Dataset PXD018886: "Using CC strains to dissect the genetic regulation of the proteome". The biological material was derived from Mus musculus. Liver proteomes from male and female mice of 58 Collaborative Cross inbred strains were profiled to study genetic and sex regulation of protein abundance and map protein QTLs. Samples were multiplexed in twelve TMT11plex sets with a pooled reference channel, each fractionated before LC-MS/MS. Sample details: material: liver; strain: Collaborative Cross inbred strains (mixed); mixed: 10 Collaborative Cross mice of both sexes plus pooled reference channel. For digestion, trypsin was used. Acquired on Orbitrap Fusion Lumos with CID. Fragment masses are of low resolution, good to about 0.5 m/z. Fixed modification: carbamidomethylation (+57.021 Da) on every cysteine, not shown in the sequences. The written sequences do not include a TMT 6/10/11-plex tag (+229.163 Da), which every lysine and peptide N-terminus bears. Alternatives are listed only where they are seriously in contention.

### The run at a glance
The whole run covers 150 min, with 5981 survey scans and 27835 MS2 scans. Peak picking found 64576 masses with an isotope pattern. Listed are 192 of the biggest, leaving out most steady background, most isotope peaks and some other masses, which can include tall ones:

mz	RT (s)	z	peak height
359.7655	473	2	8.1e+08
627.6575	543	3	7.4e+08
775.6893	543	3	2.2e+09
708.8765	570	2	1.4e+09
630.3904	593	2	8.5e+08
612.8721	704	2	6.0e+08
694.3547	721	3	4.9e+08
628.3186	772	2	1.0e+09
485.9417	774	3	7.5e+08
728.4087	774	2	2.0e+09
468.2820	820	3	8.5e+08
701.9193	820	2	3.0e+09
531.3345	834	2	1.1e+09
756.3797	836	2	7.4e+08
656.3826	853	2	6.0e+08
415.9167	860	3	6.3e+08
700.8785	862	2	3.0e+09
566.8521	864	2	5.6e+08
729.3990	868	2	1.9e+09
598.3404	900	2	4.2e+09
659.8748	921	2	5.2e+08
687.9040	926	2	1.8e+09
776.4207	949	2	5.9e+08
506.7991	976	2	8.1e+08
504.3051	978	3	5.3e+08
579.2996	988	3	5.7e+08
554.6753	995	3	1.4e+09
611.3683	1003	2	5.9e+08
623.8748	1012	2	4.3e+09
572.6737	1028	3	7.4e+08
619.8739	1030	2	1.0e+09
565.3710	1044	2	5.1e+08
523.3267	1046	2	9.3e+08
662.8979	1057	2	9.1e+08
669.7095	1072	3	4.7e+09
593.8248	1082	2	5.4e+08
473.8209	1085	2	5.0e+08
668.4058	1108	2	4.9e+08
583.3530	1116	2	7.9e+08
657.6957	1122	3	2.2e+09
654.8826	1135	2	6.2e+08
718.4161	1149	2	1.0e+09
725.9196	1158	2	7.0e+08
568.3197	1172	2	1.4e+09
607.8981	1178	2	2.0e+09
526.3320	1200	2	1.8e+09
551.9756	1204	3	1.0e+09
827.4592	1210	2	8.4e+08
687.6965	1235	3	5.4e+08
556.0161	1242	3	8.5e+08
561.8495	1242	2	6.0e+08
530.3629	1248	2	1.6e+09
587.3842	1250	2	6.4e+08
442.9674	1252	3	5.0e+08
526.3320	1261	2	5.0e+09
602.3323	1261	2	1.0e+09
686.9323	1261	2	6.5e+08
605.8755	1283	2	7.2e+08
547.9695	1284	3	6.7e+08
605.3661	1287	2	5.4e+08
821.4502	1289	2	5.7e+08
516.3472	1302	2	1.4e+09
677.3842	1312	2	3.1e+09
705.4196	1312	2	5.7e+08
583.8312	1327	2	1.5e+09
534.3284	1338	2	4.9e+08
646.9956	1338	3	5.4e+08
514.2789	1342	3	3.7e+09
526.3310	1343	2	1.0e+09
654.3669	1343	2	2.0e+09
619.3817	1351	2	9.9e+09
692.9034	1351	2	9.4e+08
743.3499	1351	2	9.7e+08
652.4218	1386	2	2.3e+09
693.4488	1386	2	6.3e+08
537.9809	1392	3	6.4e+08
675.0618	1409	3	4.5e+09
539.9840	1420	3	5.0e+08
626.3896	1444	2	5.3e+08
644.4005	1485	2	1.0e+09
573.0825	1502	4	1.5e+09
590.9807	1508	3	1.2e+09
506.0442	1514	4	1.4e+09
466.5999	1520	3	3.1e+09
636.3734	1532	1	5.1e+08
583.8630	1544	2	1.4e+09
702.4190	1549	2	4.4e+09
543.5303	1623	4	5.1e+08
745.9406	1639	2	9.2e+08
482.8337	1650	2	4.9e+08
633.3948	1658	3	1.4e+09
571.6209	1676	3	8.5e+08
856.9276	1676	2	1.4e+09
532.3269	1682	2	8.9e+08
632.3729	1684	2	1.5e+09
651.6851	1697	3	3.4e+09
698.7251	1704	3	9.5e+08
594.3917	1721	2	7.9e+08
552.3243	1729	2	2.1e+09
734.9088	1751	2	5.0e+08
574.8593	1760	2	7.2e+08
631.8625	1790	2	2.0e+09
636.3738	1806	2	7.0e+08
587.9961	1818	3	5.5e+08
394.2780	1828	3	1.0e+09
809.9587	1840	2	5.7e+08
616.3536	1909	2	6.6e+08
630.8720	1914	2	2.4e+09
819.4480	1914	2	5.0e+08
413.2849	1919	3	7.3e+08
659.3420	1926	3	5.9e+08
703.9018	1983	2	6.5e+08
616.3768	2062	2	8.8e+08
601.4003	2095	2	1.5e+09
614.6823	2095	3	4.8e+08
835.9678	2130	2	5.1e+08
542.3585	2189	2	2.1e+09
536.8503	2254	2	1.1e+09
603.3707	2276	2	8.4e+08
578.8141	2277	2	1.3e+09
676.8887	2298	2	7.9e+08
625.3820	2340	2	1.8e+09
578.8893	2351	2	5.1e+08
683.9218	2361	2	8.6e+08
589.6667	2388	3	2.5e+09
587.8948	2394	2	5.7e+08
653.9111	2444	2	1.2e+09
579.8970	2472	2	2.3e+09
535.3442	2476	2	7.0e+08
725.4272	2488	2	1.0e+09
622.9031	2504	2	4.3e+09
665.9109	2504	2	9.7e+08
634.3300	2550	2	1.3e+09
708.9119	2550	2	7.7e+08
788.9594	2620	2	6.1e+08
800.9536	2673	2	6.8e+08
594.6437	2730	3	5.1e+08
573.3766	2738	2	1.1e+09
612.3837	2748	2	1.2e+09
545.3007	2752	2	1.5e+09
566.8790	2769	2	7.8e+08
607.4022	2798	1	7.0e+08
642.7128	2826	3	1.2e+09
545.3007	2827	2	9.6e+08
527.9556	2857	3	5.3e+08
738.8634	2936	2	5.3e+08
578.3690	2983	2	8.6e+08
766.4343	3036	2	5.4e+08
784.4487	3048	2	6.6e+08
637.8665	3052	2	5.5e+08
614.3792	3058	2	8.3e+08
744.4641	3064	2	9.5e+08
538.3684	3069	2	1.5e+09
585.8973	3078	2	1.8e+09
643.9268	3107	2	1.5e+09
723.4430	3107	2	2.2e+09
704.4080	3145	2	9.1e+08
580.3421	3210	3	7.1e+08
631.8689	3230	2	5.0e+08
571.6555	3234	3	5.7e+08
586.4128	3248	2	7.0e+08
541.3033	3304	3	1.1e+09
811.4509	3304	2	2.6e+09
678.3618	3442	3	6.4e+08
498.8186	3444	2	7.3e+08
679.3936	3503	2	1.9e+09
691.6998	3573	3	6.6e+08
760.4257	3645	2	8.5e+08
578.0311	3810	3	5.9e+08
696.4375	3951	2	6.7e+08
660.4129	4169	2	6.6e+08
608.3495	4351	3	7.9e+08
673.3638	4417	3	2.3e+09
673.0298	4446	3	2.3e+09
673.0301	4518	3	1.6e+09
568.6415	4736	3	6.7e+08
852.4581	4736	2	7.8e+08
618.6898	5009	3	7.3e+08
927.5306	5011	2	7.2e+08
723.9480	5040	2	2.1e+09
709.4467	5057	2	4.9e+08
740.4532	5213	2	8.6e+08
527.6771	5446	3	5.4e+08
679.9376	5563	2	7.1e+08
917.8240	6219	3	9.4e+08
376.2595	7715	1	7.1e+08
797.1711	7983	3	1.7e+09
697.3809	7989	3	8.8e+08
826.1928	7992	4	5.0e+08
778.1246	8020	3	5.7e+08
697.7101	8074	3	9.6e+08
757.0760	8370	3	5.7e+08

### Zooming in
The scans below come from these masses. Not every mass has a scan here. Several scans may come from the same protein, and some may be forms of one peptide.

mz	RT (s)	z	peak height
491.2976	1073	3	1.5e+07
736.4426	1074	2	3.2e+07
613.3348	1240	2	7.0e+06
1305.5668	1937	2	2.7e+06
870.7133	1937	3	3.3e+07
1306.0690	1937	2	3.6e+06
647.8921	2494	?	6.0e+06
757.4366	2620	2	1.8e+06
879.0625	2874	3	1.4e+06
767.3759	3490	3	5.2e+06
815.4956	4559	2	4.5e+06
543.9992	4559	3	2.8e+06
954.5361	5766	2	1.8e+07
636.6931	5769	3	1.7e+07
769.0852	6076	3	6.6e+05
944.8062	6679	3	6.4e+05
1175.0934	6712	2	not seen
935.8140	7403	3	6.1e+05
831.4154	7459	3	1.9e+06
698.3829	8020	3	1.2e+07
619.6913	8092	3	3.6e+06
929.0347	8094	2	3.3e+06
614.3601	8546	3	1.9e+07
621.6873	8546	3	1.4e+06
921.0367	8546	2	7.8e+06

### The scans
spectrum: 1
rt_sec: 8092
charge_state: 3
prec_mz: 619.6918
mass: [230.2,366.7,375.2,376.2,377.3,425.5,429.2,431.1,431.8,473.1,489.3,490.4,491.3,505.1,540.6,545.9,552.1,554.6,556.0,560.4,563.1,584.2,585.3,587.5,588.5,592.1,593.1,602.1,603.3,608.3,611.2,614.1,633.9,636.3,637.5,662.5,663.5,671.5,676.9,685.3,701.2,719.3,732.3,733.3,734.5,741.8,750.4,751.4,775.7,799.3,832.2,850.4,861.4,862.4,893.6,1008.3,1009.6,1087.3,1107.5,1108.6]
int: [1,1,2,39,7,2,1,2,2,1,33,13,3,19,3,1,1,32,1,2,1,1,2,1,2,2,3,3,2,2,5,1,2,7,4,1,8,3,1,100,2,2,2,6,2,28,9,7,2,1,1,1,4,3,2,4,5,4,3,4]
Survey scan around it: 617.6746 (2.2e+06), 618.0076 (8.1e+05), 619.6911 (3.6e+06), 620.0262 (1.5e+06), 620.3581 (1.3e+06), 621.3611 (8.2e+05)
Best match: LEIM[+15.9949]EFVNFLK (99%)
Peak identities:
y1: 376.2
y2: 489.3
y3: 636.3
y4: 750.4
b5: 861.4
b5^2: 431.1
b6: 1008.3
b6^2: 505.1
b7: 1107.5
b7^2: 554.6
b8^2: 611.2
b9^2: 685.3
b10^2: 741.8
y7-NH3: 1108.6
y1 isotope: 377.3
y2 isotope: 490.4

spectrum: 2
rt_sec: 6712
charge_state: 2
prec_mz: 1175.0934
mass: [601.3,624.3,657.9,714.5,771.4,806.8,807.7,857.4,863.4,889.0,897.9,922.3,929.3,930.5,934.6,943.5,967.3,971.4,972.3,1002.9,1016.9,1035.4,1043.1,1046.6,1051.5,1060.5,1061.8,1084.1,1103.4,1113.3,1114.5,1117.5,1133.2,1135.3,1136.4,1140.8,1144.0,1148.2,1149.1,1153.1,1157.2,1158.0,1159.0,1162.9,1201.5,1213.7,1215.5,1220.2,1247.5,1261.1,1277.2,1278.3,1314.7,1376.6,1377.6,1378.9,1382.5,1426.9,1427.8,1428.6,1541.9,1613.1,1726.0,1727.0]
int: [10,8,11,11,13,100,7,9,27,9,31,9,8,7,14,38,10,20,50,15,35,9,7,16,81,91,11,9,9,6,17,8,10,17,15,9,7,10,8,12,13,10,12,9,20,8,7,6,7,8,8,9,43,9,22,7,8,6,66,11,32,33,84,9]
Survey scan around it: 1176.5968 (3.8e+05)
Best match: HLYTLDGGDIINALCFSPN (99%)
Peak identities:
y5: 624.3
y8: 922.3
y9: 1035.4
y13: 1377.6
b5: 857.4
b6: 972.3
b9: 1201.5
b10: 1314.7
b10^2: 657.9
b11: 1427.8
b11^2: 714.5
b12: 1541.9
b12^2: 771.4
b13: 1613.1
b13^2: 806.8
b14: 1726.0
b15^2: 943.5
b16^2: 1016.9
b17^2: 1060.5
b11 isotope: 1428.6
b14 isotope: 1727.0

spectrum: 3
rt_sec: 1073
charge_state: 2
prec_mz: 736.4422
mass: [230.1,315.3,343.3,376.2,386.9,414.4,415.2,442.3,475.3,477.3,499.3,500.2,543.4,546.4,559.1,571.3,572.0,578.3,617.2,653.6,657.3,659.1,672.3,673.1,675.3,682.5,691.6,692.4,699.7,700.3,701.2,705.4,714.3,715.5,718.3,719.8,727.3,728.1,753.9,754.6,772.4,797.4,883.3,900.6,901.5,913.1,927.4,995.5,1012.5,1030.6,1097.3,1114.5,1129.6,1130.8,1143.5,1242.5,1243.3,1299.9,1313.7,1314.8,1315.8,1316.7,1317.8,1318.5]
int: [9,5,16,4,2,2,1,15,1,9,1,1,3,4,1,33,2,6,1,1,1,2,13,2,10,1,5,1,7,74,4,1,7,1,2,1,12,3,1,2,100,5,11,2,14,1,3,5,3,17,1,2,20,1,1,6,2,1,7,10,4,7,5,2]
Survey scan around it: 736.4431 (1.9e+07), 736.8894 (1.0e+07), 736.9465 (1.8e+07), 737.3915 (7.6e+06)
Best match: LVEEPPTTK (99%)
Peak identities:
y1: 376.2
y2: 477.3
y3: 578.3
y4: 675.3
y5: 772.4
y6: 901.5
y7: 1030.6
y8: 1129.6
b1: 343.3
b2: 442.3
b3: 571.3
b4: 700.3
b5: 797.4
b7: 995.5
y7-H2O: 1012.5
a1: 315.3
a3: 543.4
a4: 672.3
prec-H2O^2: 727.3
b4 isotope: 701.2

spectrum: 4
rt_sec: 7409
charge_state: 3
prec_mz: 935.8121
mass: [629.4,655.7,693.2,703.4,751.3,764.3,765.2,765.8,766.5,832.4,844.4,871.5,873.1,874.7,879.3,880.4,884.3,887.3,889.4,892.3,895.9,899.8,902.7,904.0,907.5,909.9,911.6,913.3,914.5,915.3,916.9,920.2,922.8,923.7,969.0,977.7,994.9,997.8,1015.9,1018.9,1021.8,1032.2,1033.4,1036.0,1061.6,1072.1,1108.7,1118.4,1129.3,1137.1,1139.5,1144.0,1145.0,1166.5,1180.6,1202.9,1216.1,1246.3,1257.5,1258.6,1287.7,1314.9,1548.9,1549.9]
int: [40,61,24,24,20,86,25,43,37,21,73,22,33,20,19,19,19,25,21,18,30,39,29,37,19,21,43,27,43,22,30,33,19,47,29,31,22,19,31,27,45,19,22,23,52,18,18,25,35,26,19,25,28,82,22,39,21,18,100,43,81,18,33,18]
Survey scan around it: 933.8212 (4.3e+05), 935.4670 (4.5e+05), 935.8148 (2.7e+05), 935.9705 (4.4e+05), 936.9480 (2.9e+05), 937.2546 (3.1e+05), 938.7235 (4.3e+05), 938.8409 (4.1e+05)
Best match: QFGMAPSIGPVSFPEAQEGLMGIGR (90%)
Peak identities:
y7: 703.4
y8: 832.4
y12: 1257.5
y12^2: 629.4
y16^2: 844.4
y17^2: 873.1
y20^2: 1021.8
b4: 693.2
b5: 764.3
b8: 1061.6
b9: 1118.4
b13: 1548.9
b16^2: 923.7
b20^2: 1137.1
b21^2: 1202.9
b23^2: 1287.7
b16-H2O^2: 914.5
b5 isotope: 765.2
y12 isotope: 1258.6
b13 isotope: 1549.9

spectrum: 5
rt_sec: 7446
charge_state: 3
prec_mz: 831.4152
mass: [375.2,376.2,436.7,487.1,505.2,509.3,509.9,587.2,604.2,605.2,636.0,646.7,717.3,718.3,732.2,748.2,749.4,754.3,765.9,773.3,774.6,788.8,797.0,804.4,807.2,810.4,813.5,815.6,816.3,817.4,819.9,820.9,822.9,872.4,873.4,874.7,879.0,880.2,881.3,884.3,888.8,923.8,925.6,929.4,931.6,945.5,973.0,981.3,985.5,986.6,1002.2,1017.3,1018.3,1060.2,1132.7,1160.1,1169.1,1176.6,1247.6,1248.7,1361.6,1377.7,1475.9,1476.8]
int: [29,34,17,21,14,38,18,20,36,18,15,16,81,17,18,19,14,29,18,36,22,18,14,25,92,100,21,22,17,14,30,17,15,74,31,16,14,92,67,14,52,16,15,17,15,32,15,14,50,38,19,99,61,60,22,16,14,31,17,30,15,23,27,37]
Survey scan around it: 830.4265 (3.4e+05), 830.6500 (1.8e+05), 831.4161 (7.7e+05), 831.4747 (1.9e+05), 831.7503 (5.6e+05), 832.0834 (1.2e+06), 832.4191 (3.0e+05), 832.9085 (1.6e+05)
Best match: DLEWVIFDEVHYINDAER (99%)
Peak identities:
y3: 375.2
y5: 604.2
y6: 717.3
y7: 880.2
y8: 1017.3
y8^2: 509.3
y12^2: 754.3
y15^3: 636.0
b4: 773.3
b5: 872.4
b6: 985.5
b7: 1132.7
b8: 1247.6
b10: 1475.9
b11^2: 807.2
b12^2: 888.8
b14^2: 1002.2
b3 or y5-NH3: 587.2
y5 isotope: 605.2
y6 isotope: 718.3
b5 isotope: 873.4
y7 isotope: 881.3
b6 isotope: 986.6
y8 isotope: 1018.3

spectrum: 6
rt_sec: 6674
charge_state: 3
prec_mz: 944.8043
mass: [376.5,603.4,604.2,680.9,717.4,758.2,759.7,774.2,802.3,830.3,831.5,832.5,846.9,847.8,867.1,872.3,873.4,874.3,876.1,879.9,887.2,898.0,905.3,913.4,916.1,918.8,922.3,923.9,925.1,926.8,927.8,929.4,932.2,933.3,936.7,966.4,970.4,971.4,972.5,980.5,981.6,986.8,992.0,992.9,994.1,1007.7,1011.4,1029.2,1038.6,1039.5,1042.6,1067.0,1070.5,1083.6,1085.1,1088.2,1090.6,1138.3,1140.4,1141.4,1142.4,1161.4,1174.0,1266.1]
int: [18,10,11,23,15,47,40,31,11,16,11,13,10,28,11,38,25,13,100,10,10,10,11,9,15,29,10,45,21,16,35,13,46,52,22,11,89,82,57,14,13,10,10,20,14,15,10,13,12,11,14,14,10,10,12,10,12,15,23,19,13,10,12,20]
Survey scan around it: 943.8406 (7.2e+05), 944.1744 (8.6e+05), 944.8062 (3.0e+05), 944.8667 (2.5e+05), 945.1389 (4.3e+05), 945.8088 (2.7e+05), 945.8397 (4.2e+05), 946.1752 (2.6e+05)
Best match: GM[+15.9949]QVINPMGWDAFGLPAENAAIER (50%); else GMQVINPM[+15.9949]GWDAFGLPAENAAIER (35%)
The fragments leave the site open.
Peak identities, assuming the first:
y7: 802.3
y9: 970.4
y10: 1083.6
y11: 1140.4
y15^2: 830.3
b5: 774.2
b13^2: 846.9
b15^2: 932.2
b16^2: 980.5
y11 isotope: 1141.4

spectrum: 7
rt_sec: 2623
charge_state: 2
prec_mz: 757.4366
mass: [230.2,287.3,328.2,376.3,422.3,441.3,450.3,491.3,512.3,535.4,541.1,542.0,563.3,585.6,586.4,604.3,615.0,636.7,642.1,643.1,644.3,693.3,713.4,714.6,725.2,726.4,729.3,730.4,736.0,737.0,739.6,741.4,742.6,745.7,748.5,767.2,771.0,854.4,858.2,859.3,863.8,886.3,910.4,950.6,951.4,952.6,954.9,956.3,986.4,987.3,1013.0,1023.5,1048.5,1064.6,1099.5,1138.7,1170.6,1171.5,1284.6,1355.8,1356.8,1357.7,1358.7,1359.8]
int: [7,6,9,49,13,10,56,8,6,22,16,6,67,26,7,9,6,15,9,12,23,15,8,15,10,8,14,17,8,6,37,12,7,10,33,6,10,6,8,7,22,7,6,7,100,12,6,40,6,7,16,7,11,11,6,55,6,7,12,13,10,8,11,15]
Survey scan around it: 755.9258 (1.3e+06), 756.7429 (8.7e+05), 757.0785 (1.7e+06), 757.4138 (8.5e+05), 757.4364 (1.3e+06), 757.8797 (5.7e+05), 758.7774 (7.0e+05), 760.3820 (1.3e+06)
Best match: GYIPSYLDK (99%)
Peak identities:
y1: 376.3
y2: 491.3
y3: 604.3
y5: 854.4
y6: 951.4
y7: 1064.6
b1: 287.3
b2: 450.3
b3: 563.3
b6: 910.4
b7: 1023.5
b8: 1138.7
b5-H2O: 729.3
a2: 422.3
a3: 535.4
prec-H2O^2: 748.5
y6 isotope: 952.6

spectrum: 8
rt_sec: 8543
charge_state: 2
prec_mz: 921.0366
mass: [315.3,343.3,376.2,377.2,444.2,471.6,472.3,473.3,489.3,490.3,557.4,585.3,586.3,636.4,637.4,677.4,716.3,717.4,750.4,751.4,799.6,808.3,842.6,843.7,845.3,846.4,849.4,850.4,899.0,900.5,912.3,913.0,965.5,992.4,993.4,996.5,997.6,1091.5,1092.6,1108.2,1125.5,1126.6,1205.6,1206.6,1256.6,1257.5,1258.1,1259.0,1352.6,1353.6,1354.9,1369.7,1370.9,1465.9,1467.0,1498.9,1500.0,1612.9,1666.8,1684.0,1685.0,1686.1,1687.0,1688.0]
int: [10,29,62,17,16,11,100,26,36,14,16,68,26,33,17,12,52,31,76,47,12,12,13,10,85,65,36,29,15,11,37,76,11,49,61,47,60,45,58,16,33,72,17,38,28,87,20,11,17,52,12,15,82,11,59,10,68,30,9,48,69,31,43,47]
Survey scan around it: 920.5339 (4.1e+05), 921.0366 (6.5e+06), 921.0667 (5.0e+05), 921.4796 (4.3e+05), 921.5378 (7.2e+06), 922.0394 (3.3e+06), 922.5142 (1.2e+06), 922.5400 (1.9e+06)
Compared with scan 1, the neutral mass is about 15.99 Da lighter. The peaks in common include scan 1's y1, y2, y3 and y4. Shifted by that mass: scan 1's b5 to 845.3, b6 to 992.4, b7 to 1091.5.
Best match: LEIMEFVNFLK (99%)
Peak identities:
y1: 376.2
y2: 489.3
y3: 636.4
y4: 750.4
y5: 849.4
y6: 996.5
y7: 1125.5
y8: 1256.6
y9: 1369.7
y10: 1498.9
b1: 343.3
b2: 472.3
b3: 585.3
b4: 716.3
b5: 845.3
b6: 992.4
b7: 1091.5
b8: 1205.6
b9: 1352.6
b10: 1465.9
a1: 315.3
a2: 444.2
a3: 557.4
prec-H2O^2: 912.3
y1 isotope: 377.2
b2 isotope: 473.3
y2 isotope: 490.3
b3 isotope: 586.3
y3 isotope: 637.4
b4 isotope: 717.4
y4 isotope: 751.4

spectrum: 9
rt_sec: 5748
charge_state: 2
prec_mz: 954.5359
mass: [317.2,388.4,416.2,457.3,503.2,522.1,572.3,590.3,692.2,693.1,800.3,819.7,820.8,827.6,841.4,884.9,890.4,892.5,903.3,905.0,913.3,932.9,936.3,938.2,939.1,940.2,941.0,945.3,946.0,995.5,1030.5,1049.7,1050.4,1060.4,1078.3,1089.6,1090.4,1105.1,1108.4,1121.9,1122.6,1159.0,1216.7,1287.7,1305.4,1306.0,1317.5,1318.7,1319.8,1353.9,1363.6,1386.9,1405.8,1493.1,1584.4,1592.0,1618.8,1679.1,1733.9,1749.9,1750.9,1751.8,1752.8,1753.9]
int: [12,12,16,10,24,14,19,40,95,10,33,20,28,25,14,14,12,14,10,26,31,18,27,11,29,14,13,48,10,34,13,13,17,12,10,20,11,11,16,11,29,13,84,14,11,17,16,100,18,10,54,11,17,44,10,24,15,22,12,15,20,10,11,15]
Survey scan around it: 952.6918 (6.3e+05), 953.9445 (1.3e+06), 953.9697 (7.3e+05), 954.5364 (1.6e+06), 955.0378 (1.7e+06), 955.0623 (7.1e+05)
Best match: SVSSPLLSTDAVSFLR (99%)
Peak identities:
y4: 522.1
y6: 692.2
y9: 995.5
y10: 1108.4
y12: 1318.7
y13: 1405.8
y14: 1493.1
y15: 1592.0
b1: 317.2
b2: 416.2
b3: 503.2
b4: 590.3
b6: 800.3
b7: 913.3
b10: 1216.7
b11: 1287.7
b12: 1386.9
b15: 1733.9
y8-H2O: 890.4
b4-H2O: 572.3
a2: 388.4
prec-H2O^2: 945.3
y6 isotope: 693.1
y12 isotope: 1319.8

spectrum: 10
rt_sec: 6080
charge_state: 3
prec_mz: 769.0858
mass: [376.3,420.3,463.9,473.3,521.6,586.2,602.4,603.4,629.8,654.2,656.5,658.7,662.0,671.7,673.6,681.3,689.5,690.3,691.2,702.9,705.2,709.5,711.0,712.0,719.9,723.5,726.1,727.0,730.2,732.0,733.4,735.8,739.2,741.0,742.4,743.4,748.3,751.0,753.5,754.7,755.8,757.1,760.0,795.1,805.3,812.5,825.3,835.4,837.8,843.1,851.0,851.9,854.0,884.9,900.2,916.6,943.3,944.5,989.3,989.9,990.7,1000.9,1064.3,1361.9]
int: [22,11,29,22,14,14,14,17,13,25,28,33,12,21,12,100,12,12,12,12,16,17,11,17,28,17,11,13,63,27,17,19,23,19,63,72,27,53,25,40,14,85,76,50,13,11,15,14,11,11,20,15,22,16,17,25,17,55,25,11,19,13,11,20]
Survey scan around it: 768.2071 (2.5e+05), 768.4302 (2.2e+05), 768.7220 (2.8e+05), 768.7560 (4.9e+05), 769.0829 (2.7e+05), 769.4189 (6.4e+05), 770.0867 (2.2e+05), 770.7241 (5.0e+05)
Best match: VTQIATTPQFPDMILSASR (55%)
Peak identities:
y4: 420.3
y12: 1361.9
y12^2: 681.3
y13^2: 732.0
b5: 742.4
b7: 944.5
b10^2: 658.7
y18^2 or y9: 989.3

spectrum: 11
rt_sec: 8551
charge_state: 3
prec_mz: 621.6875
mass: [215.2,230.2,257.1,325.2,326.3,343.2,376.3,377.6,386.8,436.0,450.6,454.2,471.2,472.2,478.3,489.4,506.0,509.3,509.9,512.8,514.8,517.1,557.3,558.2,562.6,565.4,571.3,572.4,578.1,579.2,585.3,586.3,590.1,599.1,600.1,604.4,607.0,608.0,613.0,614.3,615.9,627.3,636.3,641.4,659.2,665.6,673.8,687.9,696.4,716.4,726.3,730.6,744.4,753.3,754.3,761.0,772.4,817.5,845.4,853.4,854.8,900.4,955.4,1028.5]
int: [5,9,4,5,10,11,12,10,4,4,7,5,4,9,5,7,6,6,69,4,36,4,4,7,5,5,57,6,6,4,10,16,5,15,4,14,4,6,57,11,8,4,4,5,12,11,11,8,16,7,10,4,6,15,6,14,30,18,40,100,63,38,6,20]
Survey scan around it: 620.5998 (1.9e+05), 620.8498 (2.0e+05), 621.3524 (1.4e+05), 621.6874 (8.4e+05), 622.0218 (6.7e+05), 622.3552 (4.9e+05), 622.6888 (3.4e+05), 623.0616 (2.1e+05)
Best match: unknown

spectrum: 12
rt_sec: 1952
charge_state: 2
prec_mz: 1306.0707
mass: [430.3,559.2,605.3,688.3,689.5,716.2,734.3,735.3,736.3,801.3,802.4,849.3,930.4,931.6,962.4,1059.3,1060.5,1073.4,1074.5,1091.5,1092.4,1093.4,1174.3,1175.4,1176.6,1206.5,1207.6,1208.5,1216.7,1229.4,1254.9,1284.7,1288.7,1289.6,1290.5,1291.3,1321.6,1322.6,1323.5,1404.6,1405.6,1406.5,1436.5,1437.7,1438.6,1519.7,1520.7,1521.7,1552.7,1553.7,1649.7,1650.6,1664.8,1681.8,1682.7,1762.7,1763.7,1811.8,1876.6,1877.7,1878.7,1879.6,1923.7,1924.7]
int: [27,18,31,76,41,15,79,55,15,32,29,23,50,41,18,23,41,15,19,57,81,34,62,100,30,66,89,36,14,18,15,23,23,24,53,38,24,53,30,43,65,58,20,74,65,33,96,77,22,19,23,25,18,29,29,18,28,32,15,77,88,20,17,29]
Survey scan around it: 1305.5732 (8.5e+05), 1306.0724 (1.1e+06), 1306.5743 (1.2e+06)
Best match: AEEELEEDDDDELDETLSER selected as M+1 (99%)
Peak identities:
y5: 605.3
y6: 734.3
y7: 849.3
y8: 962.4
y9: 1091.5
y10: 1206.5
y11: 1321.6
y12: 1436.5
b2: 430.3
b3: 559.2
b4: 688.3
b5: 801.3
b6: 930.4
b7: 1059.3
b8: 1174.3
b9: 1289.6
b10: 1404.6
b11: 1519.7
b14: 1876.6
y6-H2O: 716.2
y9-H2O: 1073.4
y9-NH3: 1074.5

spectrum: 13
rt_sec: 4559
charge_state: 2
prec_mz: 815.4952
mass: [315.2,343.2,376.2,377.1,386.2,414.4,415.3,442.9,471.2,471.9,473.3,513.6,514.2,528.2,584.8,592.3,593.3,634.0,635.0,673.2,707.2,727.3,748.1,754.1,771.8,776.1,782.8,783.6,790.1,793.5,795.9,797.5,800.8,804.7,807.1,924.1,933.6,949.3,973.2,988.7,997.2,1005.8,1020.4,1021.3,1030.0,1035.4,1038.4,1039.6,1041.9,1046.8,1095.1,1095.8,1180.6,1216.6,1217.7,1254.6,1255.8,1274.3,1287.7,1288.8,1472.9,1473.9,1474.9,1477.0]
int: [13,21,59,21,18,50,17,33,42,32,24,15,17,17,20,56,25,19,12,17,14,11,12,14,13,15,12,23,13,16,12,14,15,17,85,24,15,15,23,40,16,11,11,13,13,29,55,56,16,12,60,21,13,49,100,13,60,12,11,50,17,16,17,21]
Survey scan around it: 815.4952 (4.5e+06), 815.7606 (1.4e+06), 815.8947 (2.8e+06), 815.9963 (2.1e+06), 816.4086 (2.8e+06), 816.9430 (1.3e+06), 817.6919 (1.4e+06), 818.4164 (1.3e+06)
Best match: LAPVSLLDTDK (99%)
Peak identities:
y1: 376.2
y3: 592.3
y4: 707.2
y6: 933.6
y7: 1020.4
y9: 1216.6
y10: 1287.7
b1: 343.2
b2: 414.4
b10: 1254.6
a1: 315.2
a2: 386.2
y1 isotope: 377.1
b2 isotope: 415.3
y3 isotope: 593.3

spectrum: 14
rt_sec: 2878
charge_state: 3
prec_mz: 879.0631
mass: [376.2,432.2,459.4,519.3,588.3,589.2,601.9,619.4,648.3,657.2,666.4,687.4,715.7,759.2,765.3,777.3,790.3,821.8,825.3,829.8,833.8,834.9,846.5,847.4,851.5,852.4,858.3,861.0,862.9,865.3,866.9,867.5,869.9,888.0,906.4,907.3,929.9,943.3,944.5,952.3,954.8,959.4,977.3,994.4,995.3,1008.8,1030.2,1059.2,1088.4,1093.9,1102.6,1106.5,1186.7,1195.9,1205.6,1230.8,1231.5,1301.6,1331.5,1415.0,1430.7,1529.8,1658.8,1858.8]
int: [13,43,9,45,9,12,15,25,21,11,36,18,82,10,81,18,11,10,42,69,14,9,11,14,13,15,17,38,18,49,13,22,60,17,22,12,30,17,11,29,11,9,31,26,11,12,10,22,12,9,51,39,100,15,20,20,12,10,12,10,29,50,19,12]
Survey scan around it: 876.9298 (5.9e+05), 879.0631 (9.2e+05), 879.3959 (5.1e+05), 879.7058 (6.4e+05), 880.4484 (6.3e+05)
Best match: TEEPEEEEEVVEAEEESWAR (99%)
Peak identities:
y3: 432.2
y4: 519.3
y5: 648.3
y6: 777.3
y7: 906.4
y8: 977.3
y9: 1106.5
y10: 1205.6
y14^2: 846.5
b3: 589.2
b8^2: 601.9
b9: 1331.5
b9^2: 666.4
b10: 1430.7
b10^2: 715.7
b11: 1529.8
b11^2: 765.3
b12: 1658.8
b12^2: 829.8
b13^2: 865.3
b14: 1858.8
b14^2: 929.9
b15^2: 994.4
b16^2: 1059.2
b17^2: 1102.6
b18^2: 1195.9
b19^2: 1231.5
y8-H2O: 959.4
b18-H2O^2: 1186.7
y18^2 or y9-H2O: 1088.4
y7 isotope: 907.3

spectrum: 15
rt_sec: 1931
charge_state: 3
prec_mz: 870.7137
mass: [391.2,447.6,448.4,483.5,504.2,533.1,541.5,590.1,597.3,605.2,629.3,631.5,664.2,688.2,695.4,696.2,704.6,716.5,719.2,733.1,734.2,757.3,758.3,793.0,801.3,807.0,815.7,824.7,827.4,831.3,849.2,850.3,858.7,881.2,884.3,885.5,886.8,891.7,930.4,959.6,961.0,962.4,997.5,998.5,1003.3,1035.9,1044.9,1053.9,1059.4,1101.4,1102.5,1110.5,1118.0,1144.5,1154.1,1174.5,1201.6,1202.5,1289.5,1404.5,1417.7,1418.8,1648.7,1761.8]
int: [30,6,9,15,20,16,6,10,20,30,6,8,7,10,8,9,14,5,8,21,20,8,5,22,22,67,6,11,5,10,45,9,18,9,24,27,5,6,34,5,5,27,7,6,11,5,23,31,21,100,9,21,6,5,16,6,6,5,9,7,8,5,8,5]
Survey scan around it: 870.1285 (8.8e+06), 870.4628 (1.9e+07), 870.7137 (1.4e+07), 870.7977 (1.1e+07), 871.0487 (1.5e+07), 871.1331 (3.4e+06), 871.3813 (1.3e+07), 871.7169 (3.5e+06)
Best match: AEEELEEDDDDELDETLSER (99%)
Peak identities:
y3: 391.2
y4: 504.2
y5: 605.2
y7: 849.2
y8: 962.4
y12^2: 719.2
b4: 688.2
b5: 801.3
b6: 930.4
b7: 1059.4
b8: 1174.5
b9: 1289.5
b10: 1404.5
b12^2: 824.7
b13: 1761.8
b13^2: 881.2
b15^2: 1003.3
b16^2: 1053.9
b17^2: 1110.5
b18^2: 1154.1
y7-H2O: 831.3
b12-H2O^2: 815.7
b16-H2O^2: 1044.9
b17-H2O^2: 1101.4
y7 isotope: 850.3

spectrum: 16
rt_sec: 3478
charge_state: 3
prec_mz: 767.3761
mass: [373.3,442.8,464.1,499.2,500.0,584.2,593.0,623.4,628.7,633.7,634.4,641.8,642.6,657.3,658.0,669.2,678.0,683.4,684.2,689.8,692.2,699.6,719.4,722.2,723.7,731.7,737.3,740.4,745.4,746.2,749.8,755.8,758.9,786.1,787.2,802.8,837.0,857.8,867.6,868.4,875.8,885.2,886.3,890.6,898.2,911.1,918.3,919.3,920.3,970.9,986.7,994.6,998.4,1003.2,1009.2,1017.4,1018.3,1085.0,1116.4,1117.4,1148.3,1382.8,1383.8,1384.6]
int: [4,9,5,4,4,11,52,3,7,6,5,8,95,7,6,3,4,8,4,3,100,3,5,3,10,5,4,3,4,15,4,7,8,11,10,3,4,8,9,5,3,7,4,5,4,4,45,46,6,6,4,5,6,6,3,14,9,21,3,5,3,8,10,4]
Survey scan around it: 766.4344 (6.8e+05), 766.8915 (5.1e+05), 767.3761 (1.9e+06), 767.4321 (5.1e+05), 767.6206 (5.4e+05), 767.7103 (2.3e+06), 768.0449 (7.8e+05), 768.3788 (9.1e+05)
Best match: DPSQNINWVVPEGGGGPAYN (90%)
Peak identities:
y4: 464.1
y8: 692.2
y10: 918.3
y11: 1017.4
y12: 1116.4
b4: 657.3
b6^2: 442.8
b7: 998.4
b8^2: 593.0
b10: 1382.8
b11^2: 740.4
b15^2: 890.6
b16^2: 919.3
b19^2: 1085.0
y11 isotope: 1018.3

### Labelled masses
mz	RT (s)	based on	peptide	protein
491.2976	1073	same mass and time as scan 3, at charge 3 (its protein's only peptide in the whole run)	LVEEPPTTK	Rab32 (rests on one peptide)
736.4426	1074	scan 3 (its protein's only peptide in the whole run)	LVEEPPTTK	Rab32 (rests on one peptide)
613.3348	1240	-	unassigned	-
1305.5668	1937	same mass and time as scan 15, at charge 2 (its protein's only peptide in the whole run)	AEEELEEDDDDELDETLSER	Tomm22 (rests on one peptide)
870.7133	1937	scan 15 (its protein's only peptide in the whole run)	AEEELEEDDDDELDETLSER	Tomm22 (rests on one peptide)
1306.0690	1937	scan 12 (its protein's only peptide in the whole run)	AEEELEEDDDDELDETLSER selected as M+1	Tomm22 (rests on one peptide)
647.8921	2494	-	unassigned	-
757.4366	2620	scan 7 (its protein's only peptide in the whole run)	GYIPSYLDK	Thra (or a close relative) (rests on one peptide)
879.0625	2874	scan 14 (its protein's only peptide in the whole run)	TEEPEEEEEVVEAEEESWAR	Znf219 (rests on one peptide)
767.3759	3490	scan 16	DPSQNINWVVPEGGGGPAYN	Etfdh
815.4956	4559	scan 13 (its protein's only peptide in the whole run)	LAPVSLLDTDK	Aatf (rests on one peptide)
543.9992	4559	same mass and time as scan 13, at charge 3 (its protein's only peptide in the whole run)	LAPVSLLDTDK	Aatf (rests on one peptide)
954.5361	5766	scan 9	SVSSPLLSTDAVSFLR	Eps8l2
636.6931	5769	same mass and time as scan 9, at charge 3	SVSSPLLSTDAVSFLR	Eps8l2
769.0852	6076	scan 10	VTQIATTPQFPDMILSASR (uncertain)	Rack1, if the peptide is right
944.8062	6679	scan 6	GM[+15.9949]QVINPMGWDAFGLPAENAAIER (site uncertain)	Lars2
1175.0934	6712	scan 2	HLYTLDGGDIINALCFSPN	Rack1
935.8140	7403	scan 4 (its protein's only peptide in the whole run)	QFGMAPSIGPVSFPEAQEGLMGIGR	Spg7 (rests on one peptide)
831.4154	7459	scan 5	DLEWVIFDEVHYINDAER	Skic2
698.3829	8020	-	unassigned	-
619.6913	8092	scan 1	LEIM[+15.9949]EFVNFLK	Afg3l1 (or a close relative)
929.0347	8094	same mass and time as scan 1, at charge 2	LEIM[+15.9949]EFVNFLK	Afg3l1 (or a close relative)
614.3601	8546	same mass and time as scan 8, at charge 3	LEIMEFVNFLK	Afg3l1 (or a close relative)
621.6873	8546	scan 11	unassigned	-
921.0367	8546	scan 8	LEIMEFVNFLK	Afg3l1 (or a close relative)